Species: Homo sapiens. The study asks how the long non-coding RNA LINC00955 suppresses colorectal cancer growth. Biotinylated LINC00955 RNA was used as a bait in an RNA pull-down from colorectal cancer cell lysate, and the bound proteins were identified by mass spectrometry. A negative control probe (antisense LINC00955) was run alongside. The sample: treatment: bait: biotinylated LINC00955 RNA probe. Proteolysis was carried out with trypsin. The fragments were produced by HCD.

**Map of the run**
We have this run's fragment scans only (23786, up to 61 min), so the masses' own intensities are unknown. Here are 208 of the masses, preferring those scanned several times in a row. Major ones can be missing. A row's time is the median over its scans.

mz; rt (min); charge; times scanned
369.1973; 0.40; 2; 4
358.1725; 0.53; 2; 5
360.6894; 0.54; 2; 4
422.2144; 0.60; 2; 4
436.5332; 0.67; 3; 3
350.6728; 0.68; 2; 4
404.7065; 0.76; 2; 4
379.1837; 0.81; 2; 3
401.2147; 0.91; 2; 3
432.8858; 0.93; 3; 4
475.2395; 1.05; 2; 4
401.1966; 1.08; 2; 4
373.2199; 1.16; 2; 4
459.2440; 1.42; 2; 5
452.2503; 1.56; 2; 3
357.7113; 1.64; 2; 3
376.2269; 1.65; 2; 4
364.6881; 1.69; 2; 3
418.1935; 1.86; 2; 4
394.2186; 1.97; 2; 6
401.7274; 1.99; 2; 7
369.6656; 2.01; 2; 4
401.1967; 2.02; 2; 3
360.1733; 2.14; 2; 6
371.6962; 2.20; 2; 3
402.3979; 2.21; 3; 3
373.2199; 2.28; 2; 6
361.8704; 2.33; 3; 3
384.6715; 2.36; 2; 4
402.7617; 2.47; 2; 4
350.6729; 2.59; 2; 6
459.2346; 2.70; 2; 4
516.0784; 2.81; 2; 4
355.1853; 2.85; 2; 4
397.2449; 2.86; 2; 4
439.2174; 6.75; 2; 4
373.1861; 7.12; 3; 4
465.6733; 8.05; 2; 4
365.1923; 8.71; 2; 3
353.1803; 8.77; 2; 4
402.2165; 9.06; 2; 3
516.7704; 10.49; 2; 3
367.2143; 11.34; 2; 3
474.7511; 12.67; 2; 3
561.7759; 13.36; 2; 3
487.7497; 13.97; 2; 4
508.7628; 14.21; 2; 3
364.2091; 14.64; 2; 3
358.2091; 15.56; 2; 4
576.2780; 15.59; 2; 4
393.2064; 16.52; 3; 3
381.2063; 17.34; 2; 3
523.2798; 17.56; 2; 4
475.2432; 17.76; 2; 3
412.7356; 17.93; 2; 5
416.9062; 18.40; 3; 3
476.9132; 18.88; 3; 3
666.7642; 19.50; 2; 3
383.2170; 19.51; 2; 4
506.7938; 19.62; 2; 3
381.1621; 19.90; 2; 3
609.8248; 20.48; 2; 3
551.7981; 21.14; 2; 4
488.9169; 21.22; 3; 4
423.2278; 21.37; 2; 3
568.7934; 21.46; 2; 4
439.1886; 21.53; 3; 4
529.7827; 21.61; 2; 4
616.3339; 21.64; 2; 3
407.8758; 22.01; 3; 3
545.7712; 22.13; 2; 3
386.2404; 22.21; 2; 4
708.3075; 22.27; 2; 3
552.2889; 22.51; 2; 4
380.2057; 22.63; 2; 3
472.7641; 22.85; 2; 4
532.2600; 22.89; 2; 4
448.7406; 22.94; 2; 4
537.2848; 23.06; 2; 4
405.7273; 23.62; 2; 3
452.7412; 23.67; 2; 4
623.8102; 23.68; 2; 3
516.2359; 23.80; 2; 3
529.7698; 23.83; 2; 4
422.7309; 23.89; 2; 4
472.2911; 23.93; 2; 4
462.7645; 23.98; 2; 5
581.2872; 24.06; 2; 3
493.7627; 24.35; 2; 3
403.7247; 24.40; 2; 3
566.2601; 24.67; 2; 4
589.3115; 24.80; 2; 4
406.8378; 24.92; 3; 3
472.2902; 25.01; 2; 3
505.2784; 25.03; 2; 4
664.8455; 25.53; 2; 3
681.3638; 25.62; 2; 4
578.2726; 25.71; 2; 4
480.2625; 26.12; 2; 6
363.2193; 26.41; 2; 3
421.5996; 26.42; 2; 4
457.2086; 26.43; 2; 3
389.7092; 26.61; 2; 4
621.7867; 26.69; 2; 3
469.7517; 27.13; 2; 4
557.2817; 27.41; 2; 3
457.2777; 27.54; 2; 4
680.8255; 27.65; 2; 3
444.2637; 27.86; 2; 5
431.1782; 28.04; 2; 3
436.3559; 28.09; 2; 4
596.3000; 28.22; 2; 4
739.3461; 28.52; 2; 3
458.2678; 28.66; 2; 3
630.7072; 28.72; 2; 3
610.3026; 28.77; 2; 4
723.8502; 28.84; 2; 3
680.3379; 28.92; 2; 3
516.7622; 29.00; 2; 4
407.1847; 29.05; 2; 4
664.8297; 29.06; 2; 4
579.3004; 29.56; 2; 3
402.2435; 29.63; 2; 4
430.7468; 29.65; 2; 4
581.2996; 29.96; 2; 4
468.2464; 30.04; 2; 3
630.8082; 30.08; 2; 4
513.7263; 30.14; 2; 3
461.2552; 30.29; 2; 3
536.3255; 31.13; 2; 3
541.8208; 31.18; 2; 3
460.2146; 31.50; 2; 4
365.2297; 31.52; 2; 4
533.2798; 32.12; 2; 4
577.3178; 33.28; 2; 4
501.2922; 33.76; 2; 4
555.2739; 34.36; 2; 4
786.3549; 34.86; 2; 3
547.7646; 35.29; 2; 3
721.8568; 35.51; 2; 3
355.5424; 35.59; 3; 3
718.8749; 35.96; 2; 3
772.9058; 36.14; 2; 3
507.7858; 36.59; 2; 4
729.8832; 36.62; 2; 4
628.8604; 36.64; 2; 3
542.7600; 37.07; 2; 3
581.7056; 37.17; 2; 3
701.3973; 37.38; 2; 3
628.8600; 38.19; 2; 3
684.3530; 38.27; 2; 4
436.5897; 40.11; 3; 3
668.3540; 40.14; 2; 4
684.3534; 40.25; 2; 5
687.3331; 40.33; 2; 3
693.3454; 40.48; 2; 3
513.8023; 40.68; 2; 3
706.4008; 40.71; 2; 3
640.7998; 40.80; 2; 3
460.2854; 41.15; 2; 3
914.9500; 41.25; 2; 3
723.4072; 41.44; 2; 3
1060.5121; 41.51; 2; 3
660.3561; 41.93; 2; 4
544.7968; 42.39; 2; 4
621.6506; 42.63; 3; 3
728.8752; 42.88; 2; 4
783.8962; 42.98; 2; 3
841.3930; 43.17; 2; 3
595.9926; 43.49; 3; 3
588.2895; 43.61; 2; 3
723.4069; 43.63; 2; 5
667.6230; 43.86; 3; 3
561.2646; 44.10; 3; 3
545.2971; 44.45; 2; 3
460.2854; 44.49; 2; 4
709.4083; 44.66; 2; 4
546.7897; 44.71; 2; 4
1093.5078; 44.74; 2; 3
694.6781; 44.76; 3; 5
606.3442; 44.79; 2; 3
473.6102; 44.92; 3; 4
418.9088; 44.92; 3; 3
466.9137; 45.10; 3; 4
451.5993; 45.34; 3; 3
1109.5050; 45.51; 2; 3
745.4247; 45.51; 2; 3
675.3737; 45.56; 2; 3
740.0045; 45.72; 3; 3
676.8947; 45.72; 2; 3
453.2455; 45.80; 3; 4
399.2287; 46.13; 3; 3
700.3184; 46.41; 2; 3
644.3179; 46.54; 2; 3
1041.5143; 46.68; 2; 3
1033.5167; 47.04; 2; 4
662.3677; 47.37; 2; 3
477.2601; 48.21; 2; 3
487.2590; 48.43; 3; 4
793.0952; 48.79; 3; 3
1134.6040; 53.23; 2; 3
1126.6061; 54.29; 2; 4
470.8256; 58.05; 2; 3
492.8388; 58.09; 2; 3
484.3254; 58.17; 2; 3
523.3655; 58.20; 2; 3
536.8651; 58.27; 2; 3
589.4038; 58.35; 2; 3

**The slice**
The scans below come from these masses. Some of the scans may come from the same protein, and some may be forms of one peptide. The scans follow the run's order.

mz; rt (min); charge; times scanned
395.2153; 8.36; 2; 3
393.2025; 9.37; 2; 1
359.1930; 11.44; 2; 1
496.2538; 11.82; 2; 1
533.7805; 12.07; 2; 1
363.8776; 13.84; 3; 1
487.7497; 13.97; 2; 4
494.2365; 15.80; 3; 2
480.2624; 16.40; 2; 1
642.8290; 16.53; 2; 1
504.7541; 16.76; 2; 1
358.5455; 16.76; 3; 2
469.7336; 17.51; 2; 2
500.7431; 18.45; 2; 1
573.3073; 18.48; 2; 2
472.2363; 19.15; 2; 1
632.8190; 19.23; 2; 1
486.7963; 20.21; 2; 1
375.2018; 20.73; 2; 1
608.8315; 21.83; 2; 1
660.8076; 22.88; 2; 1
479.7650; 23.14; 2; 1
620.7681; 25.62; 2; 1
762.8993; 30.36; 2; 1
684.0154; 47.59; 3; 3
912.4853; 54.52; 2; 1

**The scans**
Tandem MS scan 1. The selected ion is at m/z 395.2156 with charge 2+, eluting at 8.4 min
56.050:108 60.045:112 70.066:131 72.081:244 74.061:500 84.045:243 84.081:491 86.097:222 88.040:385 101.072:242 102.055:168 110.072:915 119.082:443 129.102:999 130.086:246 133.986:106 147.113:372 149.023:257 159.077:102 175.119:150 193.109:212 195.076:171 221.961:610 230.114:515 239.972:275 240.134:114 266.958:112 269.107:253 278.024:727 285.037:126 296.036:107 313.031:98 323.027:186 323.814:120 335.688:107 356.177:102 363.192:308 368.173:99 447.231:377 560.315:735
Candidate peptides:
1) TQLSQGR (confidence 95%)
Source protein: Protein LSM14 homolog A (LSM14A, Q8ND56)
Fragment ions: 60.045 = immonium S, 74.061 = a1, 84.045 = immonium Q-NH3, 86.097 = immonium L/I, 101.072 = immonium Q, 175.119 = y1, 230.114 = b2, 335.688 = y6-H2O 2+, 447.231 = y4, 560.315 = y5

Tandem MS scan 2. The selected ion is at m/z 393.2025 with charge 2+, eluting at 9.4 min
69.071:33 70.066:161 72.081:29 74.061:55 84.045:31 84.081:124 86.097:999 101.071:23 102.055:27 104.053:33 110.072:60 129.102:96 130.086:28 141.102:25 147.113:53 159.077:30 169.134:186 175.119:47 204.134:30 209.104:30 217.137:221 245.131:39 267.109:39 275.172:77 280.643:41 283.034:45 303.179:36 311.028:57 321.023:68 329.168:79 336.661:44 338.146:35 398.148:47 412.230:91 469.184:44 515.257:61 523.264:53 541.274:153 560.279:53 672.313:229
Candidate peptides:
1) IMEHAGK (confidence 99%)
Source protein: U5 small nuclear ribonucleoprotein 200 kDa helicase (SNRNP200, O75643)
Fragment ions: 84.045 = immonium E-H2O, 84.081 = immonium K-NH3, 86.097 = immonium L/I, 102.055 = immonium E, 104.053 = immonium M, 110.072 = immonium H, 129.102 = y1-H2O, 130.086 = y1-NH3, 147.113 = y1, 204.134 = y2, 209.104 = internal-HA, 217.137 = a2, 245.131 = b2, 267.109 = internal-EH, 275.172 = y3, 336.661 = y6 2+, 338.146 = internal-EHA, 398.148 = internal-MEH, 412.230 = y4, 469.184 = internal-MEHA, 523.264 = y5-H2O, 541.274 = y5, 672.313 = y6

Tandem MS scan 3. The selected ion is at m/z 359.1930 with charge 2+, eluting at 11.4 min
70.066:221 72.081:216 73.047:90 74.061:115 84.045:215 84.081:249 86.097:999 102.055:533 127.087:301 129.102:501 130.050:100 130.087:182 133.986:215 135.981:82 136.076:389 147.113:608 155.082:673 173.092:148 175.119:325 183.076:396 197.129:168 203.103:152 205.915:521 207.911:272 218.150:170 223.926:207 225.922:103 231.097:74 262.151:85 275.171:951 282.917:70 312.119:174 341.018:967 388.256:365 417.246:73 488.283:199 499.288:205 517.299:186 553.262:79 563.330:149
Candidate peptides:
1) EAELGAK (confidence 99%)
Source protein: Polyadenylate-binding protein 4 (PABPC4, Q13310)
Fragment ions: 84.045 = immonium E-H2O, 84.081 = immonium K-NH3, 86.097 = immonium L/I, 102.055 = a1, 129.102 = y1-H2O, 130.087 = y1-NH3, 147.113 = y1, 173.092 = a2, 183.076 = b2-H2O, 218.150 = y2, 275.171 = y3, 312.119 = b3-H2O, 388.256 = y4, 499.288 = y5-H2O, 517.299 = y5, 553.262 = b6-H2O

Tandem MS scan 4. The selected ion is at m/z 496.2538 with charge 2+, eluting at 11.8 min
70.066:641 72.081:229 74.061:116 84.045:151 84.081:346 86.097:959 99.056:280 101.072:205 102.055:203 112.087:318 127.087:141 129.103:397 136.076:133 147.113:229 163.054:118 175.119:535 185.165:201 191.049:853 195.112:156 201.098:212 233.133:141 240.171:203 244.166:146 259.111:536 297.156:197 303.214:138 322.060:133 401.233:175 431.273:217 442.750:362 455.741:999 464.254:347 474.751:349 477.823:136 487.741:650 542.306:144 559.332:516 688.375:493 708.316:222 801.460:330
Candidate peptides:
1) (+43.01)-M(+15.99)IEQQKR (confidence 90%)
Source protein: U5 small nuclear ribonucleoprotein 40 kDa protein (SNRNP40, Q96DI7)
Fragment ions: 84.045 = immonium E-H2O, 84.081 = immonium K-NH3, 86.097 = immonium L/I, 101.072 = immonium Q, 102.055 = immonium E, 112.087 = immonium R-NH3, 163.054 = a1, 175.119 = y1, 191.049 = b1, 303.214 = y2, 401.233 = y6 2+, 431.273 = y3, 464.254 = precursor-CH4SO 2+, 487.741 = precursor-NH3 2+, 542.306 = y4-NH3, 559.332 = y4, 688.375 = y5, 801.460 = y6

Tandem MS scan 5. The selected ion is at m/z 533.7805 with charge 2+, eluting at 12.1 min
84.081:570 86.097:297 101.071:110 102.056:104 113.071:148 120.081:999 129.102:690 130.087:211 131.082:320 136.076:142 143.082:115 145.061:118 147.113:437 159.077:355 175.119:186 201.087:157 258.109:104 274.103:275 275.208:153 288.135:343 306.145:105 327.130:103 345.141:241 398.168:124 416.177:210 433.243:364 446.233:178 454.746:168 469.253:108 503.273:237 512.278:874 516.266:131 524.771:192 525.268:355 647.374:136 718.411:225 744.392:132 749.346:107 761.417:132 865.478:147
Candidate peptides:
1) GTFADK(+43.01)EKK (confidence 35%)
2) GTFADKEK(+43.01)K (confidence 10%)
Source protein: U2 small nuclear ribonucleoprotein B'' (SNRPB2, P08579), if the peptide is right
Fragment ions, taking the likeliest candidate: 84.081 = immonium K-NH3, 102.056 = immonium E, 120.081 = immonium F, 129.102 = y1-H2O, 130.087 = y1-NH3, 131.082 = a2, 147.113 = y1, 159.077 = b2, 275.208 = y2, 288.135 = b3-H2O, 306.145 = b3, 398.168 = internal-DK(+43.01)E-H2O, 416.177 = internal-DK(+43.01)E, 446.233 = y7-NH3 2+, 454.746 = y7 2+, 524.771 = precursor-H2O 2+, 525.268 = precursor-NH3 2+, 744.392 = y6-NH3, 761.417 = y6

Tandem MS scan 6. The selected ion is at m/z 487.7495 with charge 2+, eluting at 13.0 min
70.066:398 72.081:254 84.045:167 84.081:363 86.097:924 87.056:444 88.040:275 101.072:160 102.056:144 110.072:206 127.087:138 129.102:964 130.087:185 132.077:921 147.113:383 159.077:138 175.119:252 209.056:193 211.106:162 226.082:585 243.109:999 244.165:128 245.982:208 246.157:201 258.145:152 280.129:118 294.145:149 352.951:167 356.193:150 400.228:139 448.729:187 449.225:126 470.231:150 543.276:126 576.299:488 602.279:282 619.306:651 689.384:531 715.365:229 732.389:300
Candidate peptides:
1) NQIGDK(+43.01)EK (confidence 40%)
Source protein: Endoplasmic reticulum chaperone BiP (HSPA5, P11021), if the peptide is right
Fragment ions: 84.045 = immonium E-H2O, 84.081 = immonium K-NH3, 86.097 = immonium L/I, 87.056 = a1, 88.040 = immonium D, 101.072 = immonium Q, 102.056 = immonium E, 129.102 = y1-H2O, 130.087 = y1-NH3, 147.113 = y1, 226.082 = b2-NH3, 243.109 = b2, 258.145 = y2-H2O, 356.193 = b3, 602.279 = y5-NH3, 619.306 = y5, 715.365 = y6-NH3, 732.389 = y6

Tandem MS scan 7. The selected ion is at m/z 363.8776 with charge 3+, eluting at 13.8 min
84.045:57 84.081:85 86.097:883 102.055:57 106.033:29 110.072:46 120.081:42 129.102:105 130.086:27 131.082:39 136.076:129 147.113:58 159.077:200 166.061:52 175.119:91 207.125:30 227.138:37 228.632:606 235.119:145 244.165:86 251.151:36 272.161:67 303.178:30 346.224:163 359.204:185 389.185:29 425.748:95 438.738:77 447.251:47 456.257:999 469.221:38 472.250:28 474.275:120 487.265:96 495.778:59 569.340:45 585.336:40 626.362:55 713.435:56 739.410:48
Candidate peptides:
1) VPHK(+43.01)LNNPK (confidence 30%)
2) (+43.01)-VPHKLNNPK (confidence 25%)
Source protein: U5 small nuclear ribonucleoprotein 200 kDa helicase (SNRNP200, O75643), if the peptide is right
Fragment ions, taking the likeliest candidate: 84.081 = immonium K-NH3, 86.097 = immonium L/I, 110.072 = immonium H, 129.102 = y1-H2O, 130.086 = y1-NH3, 147.113 = y1, 227.138 = y2-NH3, 244.165 = y2, 438.738 = y7-NH3 2+, 447.251 = y7 2+, 472.250 = y4, 487.265 = y8-NH3 2+, 495.778 = y8 2+, 585.336 = y5, 739.410 = y6-NH3

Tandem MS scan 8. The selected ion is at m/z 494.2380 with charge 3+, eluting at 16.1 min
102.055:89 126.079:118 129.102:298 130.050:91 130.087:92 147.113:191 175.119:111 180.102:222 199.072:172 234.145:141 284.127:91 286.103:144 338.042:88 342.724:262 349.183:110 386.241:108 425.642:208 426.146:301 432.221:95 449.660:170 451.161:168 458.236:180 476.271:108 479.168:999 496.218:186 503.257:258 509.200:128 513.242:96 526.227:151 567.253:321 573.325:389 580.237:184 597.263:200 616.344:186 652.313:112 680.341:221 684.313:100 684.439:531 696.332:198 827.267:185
Candidate peptides:
1) IM(+15.99)GKM(+15.99)EADPELSK (confidence 90%)
Source protein: U5 small nuclear ribonucleoprotein 200 kDa helicase (SNRNP200, O75643)
Fragment ions: 102.055 = immonium E, 129.102 = y1-H2O, 130.087 = y1-NH3, 147.113 = y1, 234.145 = y2, 476.271 = y4, 573.325 = y5, 652.313 = y12-CH4SO 2+, 684.313 = y12 2+

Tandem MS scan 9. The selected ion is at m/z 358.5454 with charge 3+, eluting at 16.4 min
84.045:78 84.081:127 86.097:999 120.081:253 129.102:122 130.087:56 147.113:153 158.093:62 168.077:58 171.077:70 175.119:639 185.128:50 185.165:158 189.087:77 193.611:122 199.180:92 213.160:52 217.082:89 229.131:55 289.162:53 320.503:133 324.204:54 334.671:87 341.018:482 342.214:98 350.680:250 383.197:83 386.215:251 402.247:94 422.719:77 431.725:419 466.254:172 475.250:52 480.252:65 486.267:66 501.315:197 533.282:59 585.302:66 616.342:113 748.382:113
Candidate peptides:
1) VLLTEENKK (confidence 90%)
Source protein: Serine/threonine-protein kinase MRCK alpha (CDC42BPA, Q5VT25)
Fragment ions: 84.045 = immonium E-H2O, 84.081 = immonium K-NH3, 86.097 = immonium L/I, 129.102 = y1-H2O, 130.087 = y1-NH3, 147.113 = y1, 185.165 = a2, 213.160 = b2, 422.719 = y7-NH3 2+, 748.382 = y6

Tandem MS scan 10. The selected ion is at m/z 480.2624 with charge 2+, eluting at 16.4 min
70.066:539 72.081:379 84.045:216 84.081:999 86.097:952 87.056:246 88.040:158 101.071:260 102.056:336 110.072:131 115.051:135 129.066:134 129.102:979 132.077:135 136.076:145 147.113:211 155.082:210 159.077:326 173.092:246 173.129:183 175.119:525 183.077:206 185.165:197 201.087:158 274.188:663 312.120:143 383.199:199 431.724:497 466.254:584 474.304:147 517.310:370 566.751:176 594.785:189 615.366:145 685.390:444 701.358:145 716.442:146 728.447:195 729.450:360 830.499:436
Candidate peptides:
1) EAELGAK(+43.01)AK (confidence 40%)
Source protein: Polyadenylate-binding protein 4 (PABPC4, Q13310), if the peptide is right
Fragment ions: 84.045 = immonium E-H2O, 84.081 = immonium K-NH3, 86.097 = immonium L/I, 102.056 = a1, 129.102 = y1-H2O, 147.113 = y1, 173.092 = a2, 183.077 = b2-H2O, 201.087 = b2, 312.120 = b3-H2O, 517.310 = y5

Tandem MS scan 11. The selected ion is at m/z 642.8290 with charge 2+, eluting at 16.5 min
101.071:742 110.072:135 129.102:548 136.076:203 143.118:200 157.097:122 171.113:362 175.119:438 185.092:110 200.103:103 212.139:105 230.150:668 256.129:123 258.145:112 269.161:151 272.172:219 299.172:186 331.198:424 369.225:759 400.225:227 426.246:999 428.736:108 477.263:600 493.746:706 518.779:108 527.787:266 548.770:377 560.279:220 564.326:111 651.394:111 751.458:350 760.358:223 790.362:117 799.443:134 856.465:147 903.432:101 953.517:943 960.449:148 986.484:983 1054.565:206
Candidate peptides:
1) VAQPVRGC(+47.98)GPPR (confidence 85%)
Source protein: Thyroid receptor-interacting protein 6 (TRIP6, Q15654)
Fragment ions: 101.071 = immonium Q, 143.118 = a2, 171.113 = b2, 175.119 = y1, 272.172 = y2, 299.172 = b3, 369.225 = y3, 426.246 = y4, 493.746 = y9 2+, 651.394 = b6, 790.362 = y7, 986.484 = y9

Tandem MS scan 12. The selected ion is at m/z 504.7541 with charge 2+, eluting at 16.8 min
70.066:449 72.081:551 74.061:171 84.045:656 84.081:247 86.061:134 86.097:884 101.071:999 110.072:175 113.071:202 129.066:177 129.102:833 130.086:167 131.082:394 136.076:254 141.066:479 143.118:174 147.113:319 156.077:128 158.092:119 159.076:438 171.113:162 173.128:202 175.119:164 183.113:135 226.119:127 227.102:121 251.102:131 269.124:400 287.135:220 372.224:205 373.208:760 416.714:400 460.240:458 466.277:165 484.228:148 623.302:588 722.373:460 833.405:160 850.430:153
Candidate peptides:
1) GTQVYSPEK (confidence 99%)
Source protein: U5 small nuclear ribonucleoprotein 200 kDa helicase (SNRNP200, O75643)
Fragment ions: 70.066 = immonium P, 72.081 = immonium V, 74.061 = immonium T, 84.045 = immonium E-H2O, 84.081 = immonium K-NH3, 101.071 = immonium Q, 129.102 = y1-H2O, 130.086 = y1-NH3, 131.082 = a2, 136.076 = immonium Y, 141.066 = b2-H2O, 147.113 = y1, 159.076 = b2, 227.102 = internal-PE, 251.102 = internal-YS, 269.124 = b3-H2O, 287.135 = b3, 373.208 = y3, 416.714 = y7-H2O 2+, 460.240 = y4, 623.302 = y5, 722.373 = y6, 833.405 = y7-NH3, 850.430 = y7

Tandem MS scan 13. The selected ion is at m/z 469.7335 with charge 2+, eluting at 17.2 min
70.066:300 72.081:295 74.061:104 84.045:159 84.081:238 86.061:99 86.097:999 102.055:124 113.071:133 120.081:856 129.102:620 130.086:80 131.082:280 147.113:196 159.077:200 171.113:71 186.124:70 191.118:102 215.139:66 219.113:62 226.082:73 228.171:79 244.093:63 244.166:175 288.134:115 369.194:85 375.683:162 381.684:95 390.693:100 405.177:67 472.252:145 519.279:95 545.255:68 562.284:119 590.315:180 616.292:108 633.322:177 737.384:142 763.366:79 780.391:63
Candidate peptides:
1) GTFADK(+43.01)EK (confidence 80%)
Source protein: U2 small nuclear ribonucleoprotein B'' (SNRPB2, P08579), if the peptide is right
Fragment ions: 74.061 = immonium T, 84.045 = immonium E-H2O, 84.081 = immonium K-NH3, 102.055 = immonium E, 120.081 = immonium F, 129.102 = y1-H2O, 130.086 = y1-NH3, 131.082 = a2, 147.113 = y1, 159.077 = b2, 288.134 = b3-H2O, 545.255 = y4-NH3, 562.284 = y4, 616.292 = y5-NH3, 633.322 = y5, 763.366 = y6-NH3, 780.391 = y6

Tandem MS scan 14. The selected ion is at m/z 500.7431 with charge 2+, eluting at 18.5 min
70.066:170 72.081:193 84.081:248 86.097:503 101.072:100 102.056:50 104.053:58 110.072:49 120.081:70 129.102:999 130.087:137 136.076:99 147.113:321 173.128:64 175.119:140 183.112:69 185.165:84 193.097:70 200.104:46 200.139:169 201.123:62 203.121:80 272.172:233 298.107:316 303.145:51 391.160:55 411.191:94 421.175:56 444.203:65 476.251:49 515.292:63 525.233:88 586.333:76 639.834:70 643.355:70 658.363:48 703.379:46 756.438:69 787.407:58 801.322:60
Candidate peptides:
1) AKFENLC(+47.98)K (confidence 90%)
Source protein: Heat shock protein HSP 90-beta (HSP90AB1, P08238) (or a close relative)
Fragment ions: 84.081 = immonium K-NH3, 86.097 = immonium L/I, 102.056 = immonium E, 120.081 = immonium F, 129.102 = y1-H2O, 130.087 = y1-NH3, 147.113 = y1, 183.112 = b2-NH3, 200.139 = b2, 298.107 = y2, 391.160 = internal-FEN, 411.191 = y3, 476.251 = b4, 525.233 = y4, 703.379 = b6

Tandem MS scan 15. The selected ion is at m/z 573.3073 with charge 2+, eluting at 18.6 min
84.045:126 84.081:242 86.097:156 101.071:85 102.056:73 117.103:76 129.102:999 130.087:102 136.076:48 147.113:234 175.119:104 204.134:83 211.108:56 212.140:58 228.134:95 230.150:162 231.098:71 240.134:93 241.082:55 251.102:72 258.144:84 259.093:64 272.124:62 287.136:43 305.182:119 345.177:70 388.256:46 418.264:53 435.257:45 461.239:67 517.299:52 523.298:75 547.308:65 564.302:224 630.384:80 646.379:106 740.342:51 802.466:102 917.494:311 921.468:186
Candidate peptides:
1) EEEKLELQK (confidence 99%)
Source protein: U5 small nuclear ribonucleoprotein 200 kDa helicase (SNRNP200, O75643)
Fragment ions: 84.045 = immonium E-H2O, 84.081 = immonium K-NH3, 86.097 = immonium L/I, 101.071 = immonium Q, 102.056 = a1, 129.102 = y1-H2O, 130.087 = y1-NH3, 147.113 = y1, 231.098 = a2, 241.082 = b2-H2O, 258.144 = y2-NH3, 259.093 = b2, 388.256 = y3, 435.257 = y7-H2O 2+, 517.299 = y4, 564.302 = precursor-H2O 2+, 630.384 = y5, 740.342 = b6-H2O

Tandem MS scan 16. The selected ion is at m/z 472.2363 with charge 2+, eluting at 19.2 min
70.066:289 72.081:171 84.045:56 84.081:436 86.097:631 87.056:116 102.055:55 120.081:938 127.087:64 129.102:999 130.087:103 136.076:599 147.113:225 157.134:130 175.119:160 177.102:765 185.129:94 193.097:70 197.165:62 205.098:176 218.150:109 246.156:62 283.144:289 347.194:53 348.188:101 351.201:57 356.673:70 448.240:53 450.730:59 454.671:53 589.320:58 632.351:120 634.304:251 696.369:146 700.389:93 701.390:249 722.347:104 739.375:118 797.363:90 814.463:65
Candidate peptides: none found

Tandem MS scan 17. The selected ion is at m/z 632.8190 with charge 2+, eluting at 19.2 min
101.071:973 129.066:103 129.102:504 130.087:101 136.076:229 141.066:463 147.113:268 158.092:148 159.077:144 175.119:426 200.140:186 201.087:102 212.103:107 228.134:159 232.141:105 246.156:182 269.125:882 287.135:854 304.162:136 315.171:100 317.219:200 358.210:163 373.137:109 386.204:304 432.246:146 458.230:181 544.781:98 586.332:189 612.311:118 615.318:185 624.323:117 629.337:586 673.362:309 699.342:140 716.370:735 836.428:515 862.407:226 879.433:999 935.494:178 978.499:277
Compared with scan 12, this peptide measures about 256.13 Da heavier. The peaks in common include that scan's b2 and b3. Shifted by that mass: that scan's y3 to 629.337 (y5 here), y4 to 716.370 (y6 here), y5 to 879.433 (y7 here), y6 to 978.499 (y8 here).
Candidate peptides:
1) GTQVYSPEK(+43.01)GR (confidence 80%)
Source protein: U5 small nuclear ribonucleoprotein 200 kDa helicase (SNRNP200, O75643), if the peptide is right
Fragment ions: 101.071 = immonium Q, 136.076 = immonium Y, 141.066 = b2-H2O, 158.092 = y1-NH3, 159.077 = b2, 175.119 = y1, 200.140 = internal-QV-CO, 228.134 = internal-QV, 232.141 = y2, 269.125 = b3-H2O, 287.135 = b3, 315.171 = y5 2+, 358.210 = a4, 386.204 = b4, 544.781 = y9-H2O 2+, 612.311 = y5-NH3, 629.337 = y5, 699.342 = y6-NH3, 716.370 = y6, 879.433 = y7, 978.499 = y8

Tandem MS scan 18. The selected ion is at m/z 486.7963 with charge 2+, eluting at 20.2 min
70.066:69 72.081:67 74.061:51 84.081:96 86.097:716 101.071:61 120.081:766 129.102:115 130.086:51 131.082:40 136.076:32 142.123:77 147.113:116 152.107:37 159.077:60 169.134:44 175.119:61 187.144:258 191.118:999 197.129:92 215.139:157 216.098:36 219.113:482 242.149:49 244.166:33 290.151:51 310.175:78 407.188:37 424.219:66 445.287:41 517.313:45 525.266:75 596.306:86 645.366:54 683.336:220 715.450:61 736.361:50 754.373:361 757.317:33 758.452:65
Candidate peptides:
1) LTLQQK(+43.01)AK (confidence 75%)
Source protein: U5 small nuclear ribonucleoprotein 200 kDa helicase (SNRNP200, O75643), if the peptide is right
Fragment ions: 74.061 = immonium T, 84.081 = immonium K-NH3, 86.097 = immonium L/I, 101.071 = immonium Q, 129.102 = y1-H2O, 130.086 = y1-NH3, 147.113 = y1, 187.144 = a2, 197.129 = b2-H2O, 215.139 = b2, 517.313 = y4, 645.366 = y5, 758.452 = y6

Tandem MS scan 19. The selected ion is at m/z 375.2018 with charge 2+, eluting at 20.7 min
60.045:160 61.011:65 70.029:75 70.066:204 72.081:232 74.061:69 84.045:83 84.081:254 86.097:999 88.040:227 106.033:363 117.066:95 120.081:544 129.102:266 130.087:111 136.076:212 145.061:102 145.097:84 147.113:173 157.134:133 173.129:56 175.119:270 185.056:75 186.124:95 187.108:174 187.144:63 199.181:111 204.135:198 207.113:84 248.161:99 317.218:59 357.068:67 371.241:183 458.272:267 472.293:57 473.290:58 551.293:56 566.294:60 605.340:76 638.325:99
Candidate peptides:
1) SGFSPVR (confidence 98%)
Source protein: Protein-glutamine gamma-glutamyltransferase E (TGM3, Q08188)
Fragment ions: 60.045 = a1, 70.066 = immonium P, 72.081 = immonium V, 117.066 = a2, 120.081 = immonium F, 145.061 = b2, 175.119 = y1, 371.241 = y3, 458.272 = y4, 605.340 = y5

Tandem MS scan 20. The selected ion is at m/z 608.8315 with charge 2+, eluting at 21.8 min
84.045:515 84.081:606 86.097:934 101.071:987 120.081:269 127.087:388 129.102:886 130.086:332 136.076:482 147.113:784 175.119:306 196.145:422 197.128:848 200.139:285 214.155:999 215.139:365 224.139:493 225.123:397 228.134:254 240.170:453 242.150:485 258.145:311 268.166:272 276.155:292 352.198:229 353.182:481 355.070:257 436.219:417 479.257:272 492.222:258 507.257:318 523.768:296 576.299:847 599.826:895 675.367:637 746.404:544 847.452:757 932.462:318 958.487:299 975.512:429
Candidate peptides:
1) QLQTAVSNVEK (confidence 99%)
Source protein: CBY1-interacting BAR domain-containing protein 1 (CIBAR1, A1XBS5)
Fragment ions: 84.045 = immonium E-H2O, 84.081 = immonium K-NH3, 86.097 = immonium L/I, 101.071 = a1, 129.102 = y1-H2O, 130.086 = y1-NH3, 147.113 = y1, 214.155 = a2, 224.139 = b2-H2O, 225.123 = b2-NH3, 242.150 = b2, 258.145 = y2-H2O, 276.155 = y2, 352.198 = b3-H2O, 353.182 = b3-NH3, 479.257 = y9-H2O 2+, 576.299 = y5, 599.826 = precursor-H2O 2+, 675.367 = y6, 746.404 = y7, 847.452 = y8, 958.487 = y9-NH3, 975.512 = y9

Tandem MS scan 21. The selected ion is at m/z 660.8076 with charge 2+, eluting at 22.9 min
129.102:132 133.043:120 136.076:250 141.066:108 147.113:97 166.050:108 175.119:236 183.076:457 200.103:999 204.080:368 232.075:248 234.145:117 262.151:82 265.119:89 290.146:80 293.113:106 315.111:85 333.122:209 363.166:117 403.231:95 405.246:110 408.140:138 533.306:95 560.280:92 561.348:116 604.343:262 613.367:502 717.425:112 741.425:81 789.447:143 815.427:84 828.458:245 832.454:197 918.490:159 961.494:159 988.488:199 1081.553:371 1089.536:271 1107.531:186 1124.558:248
Candidate peptides:
1) C(+57.02)ATC(+57.02)SQPILDR (confidence 99%)
Source protein: Thyroid receptor-interacting protein 6 (TRIP6, Q15654)
Fragment ions: 133.043 = a1, 175.119 = y1, 204.080 = a2, 232.075 = b2, 290.146 = y2, 315.111 = b3-H2O, 333.122 = b3, 403.231 = y3, 613.367 = y5, 741.425 = y6, 828.458 = y7, 988.488 = y8, 1089.536 = y9

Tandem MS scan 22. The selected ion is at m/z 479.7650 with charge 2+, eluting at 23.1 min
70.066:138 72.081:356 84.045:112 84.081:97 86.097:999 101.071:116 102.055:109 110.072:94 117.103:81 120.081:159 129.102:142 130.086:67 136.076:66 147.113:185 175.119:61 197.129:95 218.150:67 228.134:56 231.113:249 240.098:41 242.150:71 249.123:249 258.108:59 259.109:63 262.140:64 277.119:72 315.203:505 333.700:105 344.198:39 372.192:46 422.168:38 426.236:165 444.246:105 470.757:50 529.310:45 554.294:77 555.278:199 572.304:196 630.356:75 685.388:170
Candidate peptides:
1) QIENIVDK (confidence 80%)
2) QEINDLVK (confidence 5%)
Source protein: Large subunit GTPase 1 homolog (LSG1, Q9H089), if the peptide is right
Fragment ions, taking the likeliest candidate: 72.081 = immonium V, 84.045 = immonium E-H2O, 84.081 = immonium K-NH3, 86.097 = immonium L/I, 101.071 = a1, 102.055 = immonium E, 129.102 = y1-H2O, 130.086 = y1-NH3, 147.113 = y1, 242.150 = b2, 262.140 = y2, 470.757 = precursor-H2O 2+

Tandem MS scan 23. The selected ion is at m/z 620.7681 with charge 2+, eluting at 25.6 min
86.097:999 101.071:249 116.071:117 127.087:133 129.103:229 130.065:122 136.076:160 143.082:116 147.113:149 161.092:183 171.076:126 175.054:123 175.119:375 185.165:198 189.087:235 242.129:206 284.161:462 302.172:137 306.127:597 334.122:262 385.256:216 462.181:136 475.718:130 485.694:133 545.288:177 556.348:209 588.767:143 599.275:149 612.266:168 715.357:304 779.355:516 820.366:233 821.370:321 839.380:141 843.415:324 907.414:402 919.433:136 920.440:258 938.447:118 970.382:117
Candidate peptides:
1) M(+15.99)WQSM(+15.99)C(+57.02)PLR (confidence 98%)
Source protein: U5 small nuclear ribonucleoprotein 200 kDa helicase (SNRNP200, O75643)
Fragment ions: 86.097 = immonium L/I, 101.071 = immonium Q, 175.119 = y1, 306.127 = a2, 334.122 = b2, 385.256 = y3, 462.181 = b3, 545.288 = y4, 588.767 = precursor-CH4SO 2+, 715.357 = y6-CH4SO, 779.355 = y6, 843.415 = y7-CH4SO, 907.414 = y7

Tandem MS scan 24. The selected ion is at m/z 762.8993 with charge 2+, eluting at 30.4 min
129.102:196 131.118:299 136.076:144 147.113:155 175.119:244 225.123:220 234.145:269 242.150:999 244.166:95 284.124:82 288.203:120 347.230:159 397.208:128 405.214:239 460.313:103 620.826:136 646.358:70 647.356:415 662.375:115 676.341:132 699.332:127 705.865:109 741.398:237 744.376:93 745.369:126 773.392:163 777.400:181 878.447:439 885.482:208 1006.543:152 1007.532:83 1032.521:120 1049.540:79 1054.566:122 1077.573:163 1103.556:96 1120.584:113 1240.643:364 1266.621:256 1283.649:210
Candidate peptides:
1) IQYAK(+43.01)TDSDIISK (confidence 90%)
Source protein: U2 small nuclear ribonucleoprotein B'' (SNRPB2, P08579)
Fragment ions: 129.102 = y1-H2O, 136.076 = immonium Y, 147.113 = y1, 225.123 = b2-NH3, 234.145 = y2, 242.150 = b2, 347.230 = y3, 405.214 = b3, 460.313 = y4, 647.356 = b5, 662.375 = y6, 777.400 = y7, 878.447 = y8, 1032.521 = y9-NH3, 1049.540 = y9, 1103.556 = y10-NH3, 1120.584 = y10, 1266.621 = y11-NH3, 1283.649 = y11

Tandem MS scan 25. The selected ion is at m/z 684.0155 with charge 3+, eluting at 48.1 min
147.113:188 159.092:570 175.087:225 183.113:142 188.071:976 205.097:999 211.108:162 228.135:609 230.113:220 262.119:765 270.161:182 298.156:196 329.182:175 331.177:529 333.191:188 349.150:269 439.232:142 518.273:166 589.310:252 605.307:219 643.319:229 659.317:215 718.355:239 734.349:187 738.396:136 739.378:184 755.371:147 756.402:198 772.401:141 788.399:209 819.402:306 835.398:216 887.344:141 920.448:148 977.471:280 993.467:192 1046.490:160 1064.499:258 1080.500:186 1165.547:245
Candidate peptides: no confident match

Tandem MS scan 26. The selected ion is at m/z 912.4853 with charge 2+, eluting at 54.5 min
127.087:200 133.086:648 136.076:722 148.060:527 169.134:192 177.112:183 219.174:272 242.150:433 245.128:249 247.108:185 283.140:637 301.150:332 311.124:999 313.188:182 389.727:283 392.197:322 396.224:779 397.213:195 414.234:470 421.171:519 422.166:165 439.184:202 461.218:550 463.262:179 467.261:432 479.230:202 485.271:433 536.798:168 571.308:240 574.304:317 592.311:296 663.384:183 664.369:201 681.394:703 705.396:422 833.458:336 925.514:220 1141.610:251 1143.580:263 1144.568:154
Candidate peptides:
1) (+43.01)-EKLAPVPFFSLLQYE (confidence 50%)
2) EK(+43.01)LAPVPFFSLLQYE (confidence 40%)
Source protein: Adenine phosphoribosyltransferase (APRT, P07741)
Fragment ions, taking the likeliest candidate: 136.076 = immonium Y, 148.060 = y1, 242.150 = internal-LQ, 245.128 = internal-PF, 283.140 = b2-H2O, 301.150 = b2, 311.124 = y2, 389.727 = b7 2+, 392.197 = internal-PFF, 396.224 = b3-H2O, 397.213 = b3-NH3, 414.234 = b3, 421.171 = y3-H2O, 439.184 = y3, 463.262 = b8 2+, 467.261 = b4-H2O, 479.230 = internal-PFFS, 485.271 = b4, 536.798 = b9 2+, 571.308 = b10-H2O 2+, 592.311 = internal-PFFSL, 663.384 = b6-H2O, 664.369 = b6-NH3, 681.394 = b6, 705.396 = internal-PFFSLL, 925.514 = b8, 1141.610 = b10-H2O, 1143.580 = y9

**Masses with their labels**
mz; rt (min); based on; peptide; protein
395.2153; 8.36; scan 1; TQLSQGR; LSM14A
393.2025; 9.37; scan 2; IMEHAGK; SNRNP200
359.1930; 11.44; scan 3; EAELGAK; PABPC4
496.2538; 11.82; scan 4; (+43.01)-M(+15.99)IEQQKR; SNRNP40
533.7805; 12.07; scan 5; GTFADK(+43.01)EKK (only a guess); SNRPB2, if the peptide is right
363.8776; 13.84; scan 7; VPHK(+43.01)LNNPK (only a guess); SNRNP200, if the peptide is right
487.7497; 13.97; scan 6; NQIGDK(+43.01)EK (only a guess); HSPA5, if the peptide is right
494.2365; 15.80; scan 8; IM(+15.99)GKM(+15.99)EADPELSK; SNRNP200
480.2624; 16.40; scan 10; EAELGAK(+43.01)AK (only a guess); PABPC4, if the peptide is right
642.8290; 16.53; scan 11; VAQPVRGC(+47.98)GPPR; TRIP6
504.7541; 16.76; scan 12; GTQVYSPEK; SNRNP200
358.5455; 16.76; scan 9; VLLTEENKK; CDC42BPA
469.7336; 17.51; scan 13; GTFADK(+43.01)EK (uncertain); SNRPB2, if the peptide is right
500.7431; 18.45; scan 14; AKFENLC(+47.98)K; HSP90AB1 (or a close relative)
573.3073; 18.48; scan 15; EEEKLELQK; SNRNP200
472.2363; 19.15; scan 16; unlabelled; -
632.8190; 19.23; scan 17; GTQVYSPEK(+43.01)GR (uncertain); SNRNP200, if the peptide is right
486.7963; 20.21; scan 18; LTLQQK(+43.01)AK (uncertain); SNRNP200, if the peptide is right
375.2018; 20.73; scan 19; SGFSPVR; TGM3
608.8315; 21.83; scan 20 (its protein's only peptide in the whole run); QLQTAVSNVEK; CIBAR1 (rests on one peptide)
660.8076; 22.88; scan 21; C(+57.02)ATC(+57.02)SQPILDR; TRIP6
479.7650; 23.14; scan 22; QIENIVDK (uncertain); LSG1, if the peptide is right
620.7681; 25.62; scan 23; M(+15.99)WQSM(+15.99)C(+57.02)PLR; SNRNP200
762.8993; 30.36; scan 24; IQYAK(+43.01)TDSDIISK; SNRPB2
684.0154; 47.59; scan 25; unlabelled; -
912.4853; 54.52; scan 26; (+43.01)-EKLAPVPFFSLLQYE (site uncertain); APRT

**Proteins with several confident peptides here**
- Scans 2, 8, 12, 15 and 23: 5 peptides of U5 small nuclear ribonucleoprotein 200 kDa helicase (SNRNP200, O75643). These scans cover residues 346-358, 712-718, 830-838, 1031-1039 and 1122-1130 of its 2136 residues. Scans 7, 17 and 18 may belong here too.
- Scans 11 and 21: 2 peptides of Thyroid receptor-interacting protein 6 (TRIP6, Q15654). These scans cover residues 174-185 and 339-349 of its 476 residues.